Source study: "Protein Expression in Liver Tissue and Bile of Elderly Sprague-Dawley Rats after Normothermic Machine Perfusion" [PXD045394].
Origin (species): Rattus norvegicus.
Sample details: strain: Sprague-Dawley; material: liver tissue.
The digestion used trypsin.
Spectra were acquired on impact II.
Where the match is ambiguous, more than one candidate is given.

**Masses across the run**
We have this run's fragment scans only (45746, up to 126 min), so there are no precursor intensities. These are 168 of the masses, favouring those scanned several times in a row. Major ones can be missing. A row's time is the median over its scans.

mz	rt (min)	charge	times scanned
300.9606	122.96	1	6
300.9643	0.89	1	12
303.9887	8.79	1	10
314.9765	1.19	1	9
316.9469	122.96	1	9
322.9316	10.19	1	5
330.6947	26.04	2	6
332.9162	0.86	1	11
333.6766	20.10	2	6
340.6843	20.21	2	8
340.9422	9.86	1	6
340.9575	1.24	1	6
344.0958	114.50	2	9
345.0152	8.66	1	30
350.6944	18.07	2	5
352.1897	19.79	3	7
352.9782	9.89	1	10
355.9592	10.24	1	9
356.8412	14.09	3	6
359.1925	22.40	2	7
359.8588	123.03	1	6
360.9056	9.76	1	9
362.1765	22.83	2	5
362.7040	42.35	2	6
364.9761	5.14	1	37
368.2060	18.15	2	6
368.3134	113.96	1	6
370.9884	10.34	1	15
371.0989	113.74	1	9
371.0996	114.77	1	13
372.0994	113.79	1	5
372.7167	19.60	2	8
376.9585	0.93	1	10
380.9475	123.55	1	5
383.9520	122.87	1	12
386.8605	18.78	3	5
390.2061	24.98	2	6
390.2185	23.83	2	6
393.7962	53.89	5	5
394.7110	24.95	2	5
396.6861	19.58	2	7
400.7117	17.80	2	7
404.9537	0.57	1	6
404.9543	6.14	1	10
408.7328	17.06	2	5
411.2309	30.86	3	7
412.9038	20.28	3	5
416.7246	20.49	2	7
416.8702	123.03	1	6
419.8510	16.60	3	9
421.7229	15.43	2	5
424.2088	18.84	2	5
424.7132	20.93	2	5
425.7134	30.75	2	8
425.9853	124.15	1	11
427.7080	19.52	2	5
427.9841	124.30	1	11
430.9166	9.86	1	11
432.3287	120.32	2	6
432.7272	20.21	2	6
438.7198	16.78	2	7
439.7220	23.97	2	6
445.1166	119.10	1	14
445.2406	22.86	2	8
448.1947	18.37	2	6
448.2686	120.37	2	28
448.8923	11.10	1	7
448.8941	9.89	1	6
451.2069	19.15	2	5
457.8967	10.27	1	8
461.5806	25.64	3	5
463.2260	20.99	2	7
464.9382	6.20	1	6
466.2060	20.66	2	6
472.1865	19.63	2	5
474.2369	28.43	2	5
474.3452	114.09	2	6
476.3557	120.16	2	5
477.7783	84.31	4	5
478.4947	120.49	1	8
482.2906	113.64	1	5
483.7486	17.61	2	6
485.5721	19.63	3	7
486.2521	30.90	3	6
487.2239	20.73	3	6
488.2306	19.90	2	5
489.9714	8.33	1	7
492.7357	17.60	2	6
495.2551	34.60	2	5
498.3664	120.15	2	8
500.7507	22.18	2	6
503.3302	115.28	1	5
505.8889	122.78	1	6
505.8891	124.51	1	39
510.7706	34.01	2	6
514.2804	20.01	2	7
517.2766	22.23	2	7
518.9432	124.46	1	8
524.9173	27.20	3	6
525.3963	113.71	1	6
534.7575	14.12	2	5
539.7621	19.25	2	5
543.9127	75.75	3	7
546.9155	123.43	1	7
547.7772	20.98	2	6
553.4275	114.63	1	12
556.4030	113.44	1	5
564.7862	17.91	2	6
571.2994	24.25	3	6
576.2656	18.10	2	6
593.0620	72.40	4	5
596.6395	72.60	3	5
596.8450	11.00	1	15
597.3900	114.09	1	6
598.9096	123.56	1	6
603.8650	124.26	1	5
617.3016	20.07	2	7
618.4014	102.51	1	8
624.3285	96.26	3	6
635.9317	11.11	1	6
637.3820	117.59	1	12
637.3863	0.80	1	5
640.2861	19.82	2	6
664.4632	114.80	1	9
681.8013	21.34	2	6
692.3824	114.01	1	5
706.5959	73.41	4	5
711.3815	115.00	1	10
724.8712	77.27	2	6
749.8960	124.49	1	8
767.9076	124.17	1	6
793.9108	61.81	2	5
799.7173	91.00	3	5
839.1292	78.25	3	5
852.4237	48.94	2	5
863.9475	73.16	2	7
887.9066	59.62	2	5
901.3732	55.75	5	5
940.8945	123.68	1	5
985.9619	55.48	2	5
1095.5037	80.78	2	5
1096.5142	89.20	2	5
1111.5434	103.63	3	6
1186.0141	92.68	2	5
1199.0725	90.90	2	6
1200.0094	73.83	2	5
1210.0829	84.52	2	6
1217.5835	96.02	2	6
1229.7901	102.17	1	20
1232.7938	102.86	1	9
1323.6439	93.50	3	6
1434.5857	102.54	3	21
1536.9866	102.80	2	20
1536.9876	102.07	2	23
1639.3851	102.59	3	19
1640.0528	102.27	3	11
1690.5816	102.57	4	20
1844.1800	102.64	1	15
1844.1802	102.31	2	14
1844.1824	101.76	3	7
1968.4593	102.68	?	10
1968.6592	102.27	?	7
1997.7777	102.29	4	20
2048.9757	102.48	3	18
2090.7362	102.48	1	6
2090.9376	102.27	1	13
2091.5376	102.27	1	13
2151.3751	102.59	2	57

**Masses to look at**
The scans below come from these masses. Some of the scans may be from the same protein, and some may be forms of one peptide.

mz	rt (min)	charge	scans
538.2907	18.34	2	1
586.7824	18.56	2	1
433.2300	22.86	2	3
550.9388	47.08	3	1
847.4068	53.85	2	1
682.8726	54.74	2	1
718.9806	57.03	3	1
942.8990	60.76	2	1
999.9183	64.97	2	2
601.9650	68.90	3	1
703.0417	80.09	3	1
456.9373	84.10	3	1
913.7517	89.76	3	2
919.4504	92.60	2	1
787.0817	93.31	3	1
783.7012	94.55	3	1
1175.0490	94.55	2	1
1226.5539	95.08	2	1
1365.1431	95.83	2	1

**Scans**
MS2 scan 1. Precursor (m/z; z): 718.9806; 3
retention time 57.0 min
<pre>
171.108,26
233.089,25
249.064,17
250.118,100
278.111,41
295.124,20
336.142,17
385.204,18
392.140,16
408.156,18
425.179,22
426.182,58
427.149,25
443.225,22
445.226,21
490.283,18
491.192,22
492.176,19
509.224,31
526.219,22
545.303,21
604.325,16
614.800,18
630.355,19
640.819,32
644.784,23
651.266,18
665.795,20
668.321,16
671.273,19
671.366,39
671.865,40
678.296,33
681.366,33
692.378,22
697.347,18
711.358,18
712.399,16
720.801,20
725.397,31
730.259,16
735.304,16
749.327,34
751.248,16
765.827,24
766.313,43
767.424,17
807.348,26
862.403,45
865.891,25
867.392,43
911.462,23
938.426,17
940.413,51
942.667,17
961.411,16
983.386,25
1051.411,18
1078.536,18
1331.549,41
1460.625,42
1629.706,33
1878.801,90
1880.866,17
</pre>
Best hit: NYFTVAQSEDFDEDYRR
P(correct): 0.90
Ions assigned:
y10 1331.549
y12^2 765.827
y13 1629.706
y14^2 865.891
b2 278.111
b3 425.179
b3-NH3 408.156
a2 250.118

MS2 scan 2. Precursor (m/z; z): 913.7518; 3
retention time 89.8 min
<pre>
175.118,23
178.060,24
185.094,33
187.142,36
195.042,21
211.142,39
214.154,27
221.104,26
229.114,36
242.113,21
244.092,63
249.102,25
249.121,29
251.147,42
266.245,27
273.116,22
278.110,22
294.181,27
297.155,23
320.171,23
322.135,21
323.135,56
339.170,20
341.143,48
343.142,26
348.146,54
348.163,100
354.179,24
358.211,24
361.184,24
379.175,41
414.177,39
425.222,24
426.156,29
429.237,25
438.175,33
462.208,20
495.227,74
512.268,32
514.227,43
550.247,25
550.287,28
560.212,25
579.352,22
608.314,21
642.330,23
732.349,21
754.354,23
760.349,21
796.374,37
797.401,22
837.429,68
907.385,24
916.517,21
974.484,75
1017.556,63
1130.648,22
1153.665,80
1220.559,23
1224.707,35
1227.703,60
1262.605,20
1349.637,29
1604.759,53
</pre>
Best hit: ENPMANYTTLPSSIMDHSISPFMR
P(correct): 0.90
Ions assigned:
y1 175.118
y4 550.287
y7 837.429
y8 974.484
y10 1220.559
y13^2 754.354
y14 1604.759
b2 244.092
b3 341.143
b3-H2O 323.135
int NPM 343.142
int NPMA 414.177

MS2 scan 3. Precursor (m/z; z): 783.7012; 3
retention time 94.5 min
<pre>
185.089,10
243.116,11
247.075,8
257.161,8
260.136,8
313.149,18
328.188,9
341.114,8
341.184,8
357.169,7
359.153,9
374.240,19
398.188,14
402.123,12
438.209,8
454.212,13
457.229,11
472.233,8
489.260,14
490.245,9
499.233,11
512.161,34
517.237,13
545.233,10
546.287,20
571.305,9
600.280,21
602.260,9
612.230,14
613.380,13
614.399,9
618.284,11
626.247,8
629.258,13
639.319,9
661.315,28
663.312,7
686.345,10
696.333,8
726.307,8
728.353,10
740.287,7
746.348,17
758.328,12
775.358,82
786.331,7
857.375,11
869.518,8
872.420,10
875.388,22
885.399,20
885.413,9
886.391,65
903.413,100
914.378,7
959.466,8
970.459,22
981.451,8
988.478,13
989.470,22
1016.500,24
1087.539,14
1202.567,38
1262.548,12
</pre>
Best hit: AGTTWTQEIVDMIQNDGDVQK
P(correct): 0.99
Ions assigned:
y3 374.240
y4 489.260
y5 546.287
y6 661.315
y7 775.358
y8 903.413
y9 1016.500
b5 517.237
b6 618.284
b7 746.348
b8 875.388
b9 988.478
b10 1087.539
b11 1202.567
y2-H2O 257.161
y4-NH3 472.233
y7-NH3 758.328
y8-H2O 885.399
y8-NH3 886.391
b4-H2O 313.149
b5-H2O 499.233
b6-H2O 600.280
b8-H2O 857.375
b9-H2O 970.459
int DM 247.075
int IVD 328.188
int TQE 359.153
int NDGD 402.123
int EIVD 457.229
int WTQE 545.233

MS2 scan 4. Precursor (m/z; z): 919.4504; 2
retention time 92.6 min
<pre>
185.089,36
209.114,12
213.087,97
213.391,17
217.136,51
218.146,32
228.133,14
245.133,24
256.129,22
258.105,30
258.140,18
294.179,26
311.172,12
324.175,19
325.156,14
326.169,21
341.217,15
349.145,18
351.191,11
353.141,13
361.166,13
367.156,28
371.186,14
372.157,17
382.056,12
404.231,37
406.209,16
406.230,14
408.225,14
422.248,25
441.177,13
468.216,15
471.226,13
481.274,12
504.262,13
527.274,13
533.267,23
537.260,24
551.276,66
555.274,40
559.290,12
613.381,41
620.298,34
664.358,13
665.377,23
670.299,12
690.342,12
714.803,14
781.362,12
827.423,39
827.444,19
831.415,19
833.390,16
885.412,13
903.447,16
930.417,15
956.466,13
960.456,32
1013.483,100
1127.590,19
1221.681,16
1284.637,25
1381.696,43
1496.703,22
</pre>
Best hit: MLPDPGTLGEYIEQFK
P(correct): 0.99
Ions assigned:
y2 294.179
y3 422.248
y4 551.276
y5 664.358
y6 827.423
y7 956.466
y8 1013.483
y11 1284.637
y12 1381.696
y13 1496.703
b2 245.133
y4-H2O 533.267
y9-NH3^2 555.274
b3-H2O 324.175
a2 217.136
int PGT 256.129
int LPD 326.169
int PDPG 367.156

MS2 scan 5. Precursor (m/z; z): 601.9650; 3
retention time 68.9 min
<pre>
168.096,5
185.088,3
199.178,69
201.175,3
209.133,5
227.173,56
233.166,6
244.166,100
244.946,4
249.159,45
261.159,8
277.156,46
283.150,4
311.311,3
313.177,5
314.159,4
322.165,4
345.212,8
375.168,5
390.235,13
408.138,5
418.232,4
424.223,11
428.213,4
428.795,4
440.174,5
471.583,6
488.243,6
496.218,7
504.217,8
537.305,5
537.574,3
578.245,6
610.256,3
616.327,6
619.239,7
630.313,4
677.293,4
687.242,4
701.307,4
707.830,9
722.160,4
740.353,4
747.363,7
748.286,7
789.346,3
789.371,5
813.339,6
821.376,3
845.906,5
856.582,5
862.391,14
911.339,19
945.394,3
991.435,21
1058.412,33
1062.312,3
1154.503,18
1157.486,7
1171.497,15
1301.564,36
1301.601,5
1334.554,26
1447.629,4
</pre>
Best hit: ILYLFYEDMKEDPK
P(correct): 0.99
Ions assigned:
y2 244.166
y4 488.243
y5 616.327
y6 747.363
y7 862.391
y8 991.435
y8^2 496.218
y9 1154.503
y10 1301.564
y11^2 707.830
y12^2 789.371
y13^2 845.906
b2 227.173
b3 390.235
a2 199.178
int LF 261.159
int DMK 375.168
int YED 408.138
int YLF 424.223
int LYLF 537.305

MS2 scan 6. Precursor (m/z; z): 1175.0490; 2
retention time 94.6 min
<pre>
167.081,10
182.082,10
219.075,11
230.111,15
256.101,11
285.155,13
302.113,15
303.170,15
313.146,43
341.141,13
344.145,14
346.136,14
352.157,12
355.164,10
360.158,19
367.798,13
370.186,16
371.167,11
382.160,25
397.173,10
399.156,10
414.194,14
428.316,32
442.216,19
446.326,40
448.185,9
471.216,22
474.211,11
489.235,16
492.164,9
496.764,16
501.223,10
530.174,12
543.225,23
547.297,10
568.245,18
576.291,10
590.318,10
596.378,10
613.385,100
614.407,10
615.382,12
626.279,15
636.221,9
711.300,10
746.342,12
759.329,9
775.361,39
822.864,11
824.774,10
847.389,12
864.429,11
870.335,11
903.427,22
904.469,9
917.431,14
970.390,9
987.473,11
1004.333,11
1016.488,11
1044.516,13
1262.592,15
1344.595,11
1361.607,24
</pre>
The same neutral mass as scan 3, at another charge and at about the same time. Shared peaks include that scan's b7, y7, y8 and y9.
Best hit: AGTTWTQEIVDMIQNDGDVQK
P(correct): 0.90
Ions assigned:
y7 775.361
y8 903.427
y9 1016.488
y11 1262.592
b3 230.111
b7 746.342
y12-NH3 1344.595
b4-H2O 313.146

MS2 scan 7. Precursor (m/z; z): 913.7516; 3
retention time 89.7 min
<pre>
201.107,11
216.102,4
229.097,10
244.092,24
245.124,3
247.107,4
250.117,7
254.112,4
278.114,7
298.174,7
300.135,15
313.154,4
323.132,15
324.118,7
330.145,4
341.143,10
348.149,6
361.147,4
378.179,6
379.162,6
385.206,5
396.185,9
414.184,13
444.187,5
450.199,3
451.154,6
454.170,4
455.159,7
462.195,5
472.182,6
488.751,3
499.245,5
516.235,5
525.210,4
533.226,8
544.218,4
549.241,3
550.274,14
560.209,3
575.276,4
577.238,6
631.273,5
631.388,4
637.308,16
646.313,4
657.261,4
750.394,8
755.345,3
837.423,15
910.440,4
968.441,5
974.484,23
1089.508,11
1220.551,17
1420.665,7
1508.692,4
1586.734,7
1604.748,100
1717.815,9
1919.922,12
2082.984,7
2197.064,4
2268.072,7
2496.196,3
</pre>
The same precursor as scan 2 and at about the same time. Shared peaks include that scan's b2, b3, y4, y7, y8, y10 and y14.
Best hit: ENPMANYTTLPSSIMDHSISPFMR
P(correct): 0.99
Ions assigned:
y4 550.274
y5 637.308
y6 750.394
y7 837.423
y8 974.484
y9 1089.508
y10 1220.551
y12 1420.665
y14 1604.748
y15 1717.815
y17 1919.922
y18 2082.984
y20 2268.072
b2 244.092
b3 341.143
b4 472.182
b6 657.261
y14-H2O 1586.734
b3-H2O 323.132
b3-NH3 324.118
b4-H2O 454.170
b4-NH3 455.159
b5-H2O 525.210
a4 444.187
int PM-CO 201.107
int PM 229.097
int NY-CO 250.117
int NY 278.114
int LPS 298.174
int PMA 300.135
int NYT-H2O 361.147
int NYT 379.162
int LPSS 385.206
int ANYT 450.199
int PMANY 577.238
int PSSIMD 631.273

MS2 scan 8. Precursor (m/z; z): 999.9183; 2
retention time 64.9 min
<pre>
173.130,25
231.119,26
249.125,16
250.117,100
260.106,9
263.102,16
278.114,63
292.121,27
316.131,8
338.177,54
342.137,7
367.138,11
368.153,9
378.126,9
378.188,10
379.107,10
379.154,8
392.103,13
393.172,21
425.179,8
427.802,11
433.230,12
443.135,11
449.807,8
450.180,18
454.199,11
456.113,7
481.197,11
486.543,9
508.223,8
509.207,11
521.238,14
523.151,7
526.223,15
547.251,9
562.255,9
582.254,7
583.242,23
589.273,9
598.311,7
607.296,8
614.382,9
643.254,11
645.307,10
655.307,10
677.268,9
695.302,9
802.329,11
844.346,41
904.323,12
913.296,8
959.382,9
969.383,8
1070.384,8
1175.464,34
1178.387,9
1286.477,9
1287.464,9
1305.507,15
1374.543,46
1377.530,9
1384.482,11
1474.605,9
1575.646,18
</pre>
Compared with scan 1, the neutral mass is about 156.10 Da lighter. Shared peaks include that scan's b2 and b3. Moved by the same mass: scan 1's y10 to 1175.464 (y9 here).
Best hit: NYFTVAQSEDFDEDYR
P(correct): 0.99
Ions assigned:
y2 338.177
y4 582.254
y6 844.346
y7 959.382
y9 1175.464
y11 1374.543
b2 278.114
b3 425.179
b4 526.223
y10-NH3 1286.477
y10-H2O^2 643.254
b2-H2O 260.106
b4-H2O 508.223
b4-NH3 509.207
b5-H2O 607.296
a2 250.117
int FT 249.125
int DF 263.102

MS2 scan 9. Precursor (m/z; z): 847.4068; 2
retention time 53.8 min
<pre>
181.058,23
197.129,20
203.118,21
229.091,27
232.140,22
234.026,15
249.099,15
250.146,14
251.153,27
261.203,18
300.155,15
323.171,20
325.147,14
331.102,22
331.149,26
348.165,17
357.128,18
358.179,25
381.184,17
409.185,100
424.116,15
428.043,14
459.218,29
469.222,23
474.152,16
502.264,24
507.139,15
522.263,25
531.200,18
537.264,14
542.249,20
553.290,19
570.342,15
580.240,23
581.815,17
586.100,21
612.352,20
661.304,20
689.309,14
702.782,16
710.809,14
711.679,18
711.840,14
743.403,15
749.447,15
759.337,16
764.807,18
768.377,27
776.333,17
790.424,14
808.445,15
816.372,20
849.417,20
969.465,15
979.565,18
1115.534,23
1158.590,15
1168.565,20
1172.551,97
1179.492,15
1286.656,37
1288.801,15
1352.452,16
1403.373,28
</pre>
Best hit: [Carbamyl]-DLHLGEQDLQPETR
P(correct): 0.35
Ions assigned:
y4 502.264
y6 743.403
y9 1115.534
y10 1172.551
y12^2 711.840
b3 409.185
b4 522.263
y8-NH3 969.465
a3 381.184
int LGE 300.155

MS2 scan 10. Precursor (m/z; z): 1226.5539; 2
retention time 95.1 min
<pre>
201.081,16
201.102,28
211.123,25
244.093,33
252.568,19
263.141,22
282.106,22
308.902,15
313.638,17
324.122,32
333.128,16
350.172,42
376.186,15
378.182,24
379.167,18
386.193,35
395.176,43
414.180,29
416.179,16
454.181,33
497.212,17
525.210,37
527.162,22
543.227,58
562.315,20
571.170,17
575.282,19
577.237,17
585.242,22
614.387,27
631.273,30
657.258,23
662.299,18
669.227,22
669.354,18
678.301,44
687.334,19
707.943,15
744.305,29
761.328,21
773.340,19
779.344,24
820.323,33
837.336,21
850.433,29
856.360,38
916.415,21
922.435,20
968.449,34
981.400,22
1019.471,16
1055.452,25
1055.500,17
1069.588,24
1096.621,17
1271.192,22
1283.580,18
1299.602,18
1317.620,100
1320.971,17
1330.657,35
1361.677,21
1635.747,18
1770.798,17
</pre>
Against scan 7, this peptide measures about 287.14 Da lighter. The peaks in common include scan 7's b2 and b6. Moved by the same mass: scan 7's y4 to 263.141 (y2 here), y5 to 350.172 (y3 here), y8 to 687.334 (y6 here), y14 to 1317.620 (y12 here).
Best hit: ENPMANYTTLPSSIMDHSISPF
P(correct): 0.85
Ions assigned:
y2 263.141
y3 350.172
y6 687.334
y12 1317.620
b2 244.093
b5 543.227
b6 657.258
b7 820.323
y12-H2O 1299.602
b3-NH3 324.122
b4-H2O 454.181
b5-H2O 525.210
int NPMA 414.180
int PSSIMD 631.273

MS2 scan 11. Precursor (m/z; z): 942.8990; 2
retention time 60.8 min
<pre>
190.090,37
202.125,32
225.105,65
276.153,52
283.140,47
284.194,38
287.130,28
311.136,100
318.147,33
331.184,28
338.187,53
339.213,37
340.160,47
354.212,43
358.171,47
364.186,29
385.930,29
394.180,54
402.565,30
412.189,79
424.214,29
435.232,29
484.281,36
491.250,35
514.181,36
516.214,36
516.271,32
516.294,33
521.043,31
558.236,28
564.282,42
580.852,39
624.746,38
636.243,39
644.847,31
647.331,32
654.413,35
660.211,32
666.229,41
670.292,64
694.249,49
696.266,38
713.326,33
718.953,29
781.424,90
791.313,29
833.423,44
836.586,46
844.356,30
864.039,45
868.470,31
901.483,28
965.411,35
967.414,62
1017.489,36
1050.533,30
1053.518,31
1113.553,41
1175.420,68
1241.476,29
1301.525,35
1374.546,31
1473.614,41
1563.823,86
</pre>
Compared with scan 8, this peptide measures about 114.04 Da lighter. Shared peaks include that scan's y6 and y11. Shifted by that mass: scan 8's b3 to 311.136 (b2 here), b4 to 412.189 (b3 here).
Best hit: YFTVAQSEDFDEDYR
P(correct): 0.65
Ions assigned:
y2 338.187
y6 844.356
y11 1374.546
y12 1473.614
b2 311.136
b3 412.189
b3-H2O 394.180
b5-H2O 564.282
a2 283.140

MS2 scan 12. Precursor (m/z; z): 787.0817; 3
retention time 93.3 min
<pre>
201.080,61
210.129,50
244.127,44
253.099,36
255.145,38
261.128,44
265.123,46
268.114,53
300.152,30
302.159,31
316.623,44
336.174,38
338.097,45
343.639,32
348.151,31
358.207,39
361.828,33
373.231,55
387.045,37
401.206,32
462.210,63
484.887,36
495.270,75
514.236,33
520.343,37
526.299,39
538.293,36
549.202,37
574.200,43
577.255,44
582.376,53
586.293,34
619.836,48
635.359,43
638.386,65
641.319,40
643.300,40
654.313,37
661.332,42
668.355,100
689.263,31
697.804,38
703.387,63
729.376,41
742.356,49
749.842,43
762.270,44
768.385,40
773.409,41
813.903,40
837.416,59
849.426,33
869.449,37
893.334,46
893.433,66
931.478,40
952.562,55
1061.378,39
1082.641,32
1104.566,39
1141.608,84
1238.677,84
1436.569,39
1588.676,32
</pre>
Best hit: HPFIEWTLPPPLNSGLDLANK
P(correct): 0.90
Ions assigned:
y9 931.478
y11 1141.608
y12 1238.677
y12^2 619.836
y13^2 668.355
b4 495.270
y2-NH3 244.127
b7-H2O 893.433

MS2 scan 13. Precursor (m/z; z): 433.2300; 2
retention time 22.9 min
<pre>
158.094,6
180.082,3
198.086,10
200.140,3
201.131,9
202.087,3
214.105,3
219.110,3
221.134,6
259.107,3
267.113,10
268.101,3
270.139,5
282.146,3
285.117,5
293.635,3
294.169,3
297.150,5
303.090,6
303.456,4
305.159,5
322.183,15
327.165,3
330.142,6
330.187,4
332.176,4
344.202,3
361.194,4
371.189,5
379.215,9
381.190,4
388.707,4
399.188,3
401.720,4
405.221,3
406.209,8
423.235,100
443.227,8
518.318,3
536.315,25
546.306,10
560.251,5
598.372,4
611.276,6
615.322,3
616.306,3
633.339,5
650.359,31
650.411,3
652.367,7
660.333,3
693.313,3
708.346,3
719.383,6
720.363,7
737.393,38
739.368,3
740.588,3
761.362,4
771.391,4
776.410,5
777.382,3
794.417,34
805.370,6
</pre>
Best hit: AGSNITFR
P(correct): 0.99
Ions assigned:
y2 322.183
y3 423.235
y4 536.315
y5 650.359
y6 737.393
y7 794.417
b4 330.142
b5 443.227
y1-NH3 158.094
y2-NH3 305.159
y3-H2O 405.221
y3-NH3 406.209
y4-H2O 518.318
y5-NH3 633.339
y6-H2O 719.383
y6-NH3 720.363
y7-H2O 776.410
y7-NH3 777.382
y7-H2O^2 388.707
b3-H2O 198.086

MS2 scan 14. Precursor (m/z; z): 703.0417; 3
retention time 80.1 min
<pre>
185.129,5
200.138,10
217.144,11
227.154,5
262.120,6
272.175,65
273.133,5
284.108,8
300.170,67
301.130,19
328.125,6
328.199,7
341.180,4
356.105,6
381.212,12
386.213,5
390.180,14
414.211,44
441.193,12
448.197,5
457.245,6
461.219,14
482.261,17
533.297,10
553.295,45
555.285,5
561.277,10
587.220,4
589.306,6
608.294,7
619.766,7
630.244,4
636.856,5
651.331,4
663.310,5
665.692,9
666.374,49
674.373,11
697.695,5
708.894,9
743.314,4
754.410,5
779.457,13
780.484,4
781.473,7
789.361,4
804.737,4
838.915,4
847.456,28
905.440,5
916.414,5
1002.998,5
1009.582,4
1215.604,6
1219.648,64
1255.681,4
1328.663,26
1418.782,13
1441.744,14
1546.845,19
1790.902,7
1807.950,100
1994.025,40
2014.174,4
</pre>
Best hit: IWNFQAKPDDLLIATYAK
P(correct): 0.99
Ions assigned:
y3 381.212
y4 482.261
y5 553.295
y6 666.374
y7 779.457
y11 1219.648
y12^2 674.373
y13 1418.782
y14 1546.845
y15^2 847.456
y16 1807.950
y17 1994.025
b2 300.170
b3 414.211
b4 561.277
b10^2 608.294
b11 1328.663
b12 1441.744
y2-H2O 200.138
y16-NH3 1790.902
a2 272.175
a3 386.213
int IA 185.129
int WN-CO 273.133
int WN 301.130
int QAK 328.199
int KPD 341.180
int PDDL 441.193
int WNF 448.197

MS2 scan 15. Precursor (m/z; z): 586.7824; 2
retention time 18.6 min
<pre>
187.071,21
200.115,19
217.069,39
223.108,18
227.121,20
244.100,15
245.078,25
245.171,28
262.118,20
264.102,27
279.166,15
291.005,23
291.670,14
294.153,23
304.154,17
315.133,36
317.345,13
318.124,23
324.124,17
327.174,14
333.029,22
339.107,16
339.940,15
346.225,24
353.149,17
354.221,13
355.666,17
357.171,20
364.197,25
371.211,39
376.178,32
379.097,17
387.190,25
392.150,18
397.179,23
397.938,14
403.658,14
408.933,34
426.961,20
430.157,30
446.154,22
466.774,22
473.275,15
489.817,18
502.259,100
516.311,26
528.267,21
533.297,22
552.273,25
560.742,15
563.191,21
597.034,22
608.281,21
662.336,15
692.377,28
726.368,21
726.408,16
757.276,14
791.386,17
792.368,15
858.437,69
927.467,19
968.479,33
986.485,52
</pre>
Best hit: GEQDLQPETR
P(correct): 0.30
Ions assigned:
y4 502.259
y7 858.437
y8 986.485
b2 187.071
b3 315.133
b4 430.157
y6-NH3 726.368
y8-H2O 968.479

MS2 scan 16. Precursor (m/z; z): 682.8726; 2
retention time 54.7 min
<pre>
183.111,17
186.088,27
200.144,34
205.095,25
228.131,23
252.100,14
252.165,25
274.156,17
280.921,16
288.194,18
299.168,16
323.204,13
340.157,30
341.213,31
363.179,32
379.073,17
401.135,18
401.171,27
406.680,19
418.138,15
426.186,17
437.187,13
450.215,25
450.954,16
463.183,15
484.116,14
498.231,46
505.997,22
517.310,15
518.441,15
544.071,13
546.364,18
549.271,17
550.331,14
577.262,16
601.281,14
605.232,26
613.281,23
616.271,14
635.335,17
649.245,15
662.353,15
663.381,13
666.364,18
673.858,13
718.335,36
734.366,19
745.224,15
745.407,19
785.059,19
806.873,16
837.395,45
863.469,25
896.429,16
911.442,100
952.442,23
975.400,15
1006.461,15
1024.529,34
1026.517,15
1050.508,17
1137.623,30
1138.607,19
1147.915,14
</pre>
Best hit: QVLIGQLYSTDK
P(correct): 0.90
Ions assigned:
y3 363.179
y4 450.215
y5 613.281
y8 911.442
y9 1024.529
y10 1137.623
b2 228.131
b3 341.213
y7-NH3 837.395
b3-H2O 323.204
precursor-H2O^2 673.858
int IGQ 299.168

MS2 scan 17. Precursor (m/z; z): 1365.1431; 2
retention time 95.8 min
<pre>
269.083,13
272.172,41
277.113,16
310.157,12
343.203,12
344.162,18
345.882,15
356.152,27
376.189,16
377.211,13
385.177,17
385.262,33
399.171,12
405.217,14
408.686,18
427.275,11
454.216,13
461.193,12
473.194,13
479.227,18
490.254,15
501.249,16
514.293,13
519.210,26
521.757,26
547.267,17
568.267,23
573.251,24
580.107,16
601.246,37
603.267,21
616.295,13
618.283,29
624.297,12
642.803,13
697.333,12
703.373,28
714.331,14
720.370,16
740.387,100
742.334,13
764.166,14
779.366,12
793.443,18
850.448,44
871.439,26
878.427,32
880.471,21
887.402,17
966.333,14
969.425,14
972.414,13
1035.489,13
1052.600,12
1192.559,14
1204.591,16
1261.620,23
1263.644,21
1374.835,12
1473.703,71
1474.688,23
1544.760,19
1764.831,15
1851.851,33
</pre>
Best hit: VNFEGALFSGYAPDGGLYMPEELPR
P(correct): 0.99
Ions assigned:
y2 272.172
y3 385.262
y4 514.293
y6 740.387
y7 871.439
y10 1204.591
y11 1261.620
y13 1473.703
y14 1544.760
y16 1764.831
y17 1851.851
b6 618.283
b8 878.427
b3-NH3 344.162
b4-NH3 473.194
a8 850.448

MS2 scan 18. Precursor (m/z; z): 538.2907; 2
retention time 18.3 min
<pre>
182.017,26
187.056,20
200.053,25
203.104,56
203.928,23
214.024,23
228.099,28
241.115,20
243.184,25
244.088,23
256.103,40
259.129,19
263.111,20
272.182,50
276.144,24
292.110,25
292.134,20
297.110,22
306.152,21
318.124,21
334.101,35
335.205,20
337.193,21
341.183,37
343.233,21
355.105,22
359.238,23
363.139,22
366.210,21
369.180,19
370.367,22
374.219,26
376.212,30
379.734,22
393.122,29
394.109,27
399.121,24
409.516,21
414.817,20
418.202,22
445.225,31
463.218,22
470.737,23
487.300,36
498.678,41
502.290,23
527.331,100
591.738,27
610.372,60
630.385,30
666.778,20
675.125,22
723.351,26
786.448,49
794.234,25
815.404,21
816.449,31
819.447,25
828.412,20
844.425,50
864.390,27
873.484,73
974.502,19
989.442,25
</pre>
Best hit: TTSGTTPAAIR
P(correct): 0.90
Ions assigned:
y3 359.238
y5 527.331
y8 786.448
y9 873.484
b2 203.104
y6-H2O 610.372

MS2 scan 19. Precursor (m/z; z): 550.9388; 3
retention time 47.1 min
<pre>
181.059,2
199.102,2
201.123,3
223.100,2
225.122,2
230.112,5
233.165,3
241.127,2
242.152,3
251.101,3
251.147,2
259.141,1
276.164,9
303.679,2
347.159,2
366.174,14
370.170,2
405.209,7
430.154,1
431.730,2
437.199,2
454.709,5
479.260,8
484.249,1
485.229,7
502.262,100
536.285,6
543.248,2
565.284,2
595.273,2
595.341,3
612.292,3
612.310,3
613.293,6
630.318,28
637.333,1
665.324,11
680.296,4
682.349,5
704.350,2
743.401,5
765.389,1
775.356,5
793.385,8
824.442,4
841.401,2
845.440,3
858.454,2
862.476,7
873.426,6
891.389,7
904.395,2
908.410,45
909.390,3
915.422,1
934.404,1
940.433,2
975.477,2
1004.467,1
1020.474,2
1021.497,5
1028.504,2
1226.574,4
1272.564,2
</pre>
Best hit: DLHLGEQDLQPETR
P(correct): 0.99
Ions assigned:
y2 276.164
y3 405.209
y4 502.262
y5 630.318
y6 743.401
b3 366.174
b4 479.260
b5 536.285
b6 665.324
b7 793.385
b8 908.410
b8^2 454.709
b9 1021.497
y2-NH3 259.141
y4-H2O 484.249
y4-NH3 485.229
y5-H2O 612.310
y5-NH3 613.293
y7-NH3 841.401
b8-NH3 891.389
b9-NH3 1004.467
a2 201.123
a6 637.333
a7 765.389
int LQ 242.152
int GEQD 430.154

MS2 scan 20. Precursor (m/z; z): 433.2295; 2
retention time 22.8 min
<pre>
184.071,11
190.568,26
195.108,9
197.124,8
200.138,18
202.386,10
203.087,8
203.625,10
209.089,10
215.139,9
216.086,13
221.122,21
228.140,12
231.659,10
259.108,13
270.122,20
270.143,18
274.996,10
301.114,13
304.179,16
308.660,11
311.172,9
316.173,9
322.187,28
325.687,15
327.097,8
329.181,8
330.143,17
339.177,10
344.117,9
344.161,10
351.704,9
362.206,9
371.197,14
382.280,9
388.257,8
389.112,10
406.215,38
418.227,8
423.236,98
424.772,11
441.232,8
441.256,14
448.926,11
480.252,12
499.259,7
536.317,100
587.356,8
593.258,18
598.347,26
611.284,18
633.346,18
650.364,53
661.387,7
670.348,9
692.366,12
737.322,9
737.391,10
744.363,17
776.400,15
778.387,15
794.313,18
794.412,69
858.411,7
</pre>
The same precursor as scan 13 and at about the same time. The peaks in common include that scan's b4, y2, y3, y4, y5, y6 and y7.
Best hit: AGSNITFR
P(correct): 0.99
Ions assigned:
y2 322.187
y3 423.236
y4 536.317
y5 650.364
y5^2 325.687
y6 737.391
y7 794.412
b4 330.143
y2-H2O 304.179
y3-NH3 406.215
y5-NH3 633.346
y7-H2O 776.400
int IT 215.139
int NIT-H2O 311.172
int NIT 329.181
int ITF 362.206

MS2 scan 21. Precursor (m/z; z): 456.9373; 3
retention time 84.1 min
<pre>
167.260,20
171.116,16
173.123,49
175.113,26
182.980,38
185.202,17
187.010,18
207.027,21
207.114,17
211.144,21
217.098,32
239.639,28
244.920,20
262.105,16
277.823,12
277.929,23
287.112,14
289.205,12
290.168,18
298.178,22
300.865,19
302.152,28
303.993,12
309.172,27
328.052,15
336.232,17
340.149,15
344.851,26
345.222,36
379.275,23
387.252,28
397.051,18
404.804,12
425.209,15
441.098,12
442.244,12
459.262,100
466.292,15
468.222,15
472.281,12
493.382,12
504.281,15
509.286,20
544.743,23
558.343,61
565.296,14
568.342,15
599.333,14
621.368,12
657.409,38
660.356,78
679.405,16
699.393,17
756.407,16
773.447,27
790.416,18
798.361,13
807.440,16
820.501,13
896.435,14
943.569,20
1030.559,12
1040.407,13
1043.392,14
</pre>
Best hit: MGLPISLVVAVNR
P(correct): 0.90
Ions assigned:
y4 459.262
y5 558.343
y6 657.409
b3 302.152
b6 599.333
y4-NH3 442.244

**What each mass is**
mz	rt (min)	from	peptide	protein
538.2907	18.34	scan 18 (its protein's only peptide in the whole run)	TTSGTTPAAIR	Capg (rests on one peptide)
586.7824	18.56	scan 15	GEQDLQPETR (only a guess)	Sult1c1, if the peptide is right
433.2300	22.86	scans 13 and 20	AGSNITFR	Sult1c1
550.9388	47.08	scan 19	DLHLGEQDLQPETR	Sult1c1
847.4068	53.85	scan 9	[Carbamyl]-DLHLGEQDLQPETR (only a guess)	Sult1c1, if the peptide is right
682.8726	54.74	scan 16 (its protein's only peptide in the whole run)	QVLIGQLYSTDK	Lyrm4 (rests on one peptide)
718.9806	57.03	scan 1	NYFTVAQSEDFDEDYRR	Sult1c1
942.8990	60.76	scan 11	YFTVAQSEDFDEDYR (uncertain)	Sult1c1, if the peptide is right
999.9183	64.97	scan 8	NYFTVAQSEDFDEDYR	Sult1c1
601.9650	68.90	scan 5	ILYLFYEDMKEDPK	Sult1c1 (or a close relative)
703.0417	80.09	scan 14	IWNFQAKPDDLLIATYAK	Sult1c1
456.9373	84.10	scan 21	MGLPISLVVAVNR	Thnsl2
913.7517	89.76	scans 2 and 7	ENPMANYTTLPSSIMDHSISPFMR	Sult1c1
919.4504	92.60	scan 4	MLPDPGTLGEYIEQFK	Sult1c1
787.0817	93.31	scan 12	HPFIEWTLPPPLNSGLDLANK	a variant or close relative of Sult1c1
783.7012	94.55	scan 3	AGTTWTQEIVDMIQNDGDVQK	Sult1c1
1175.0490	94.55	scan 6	AGTTWTQEIVDMIQNDGDVQK	Sult1c1
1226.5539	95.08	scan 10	ENPMANYTTLPSSIMDHSISPF	Sult1c1
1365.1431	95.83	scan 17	VNFEGALFSGYAPDGGLYMPEELPR	Thnsl2

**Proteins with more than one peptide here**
- Scans 1, 2, 3, 4, 5, 6, 7, 8, 10, 12, 13, 14, 19 and 20: 11 peptides of Sulfotransferase 1C1 (Sult1c1, P50237) or of its close relatives. Scans 9, 11 and 15 may belong here too.
- Scans 17 and 21: 2 peptides of Threonine synthase-like 2 (Thnsl2, Q5M7T9). These scans cover residues 13-37 and 275-287 of its 485 residues.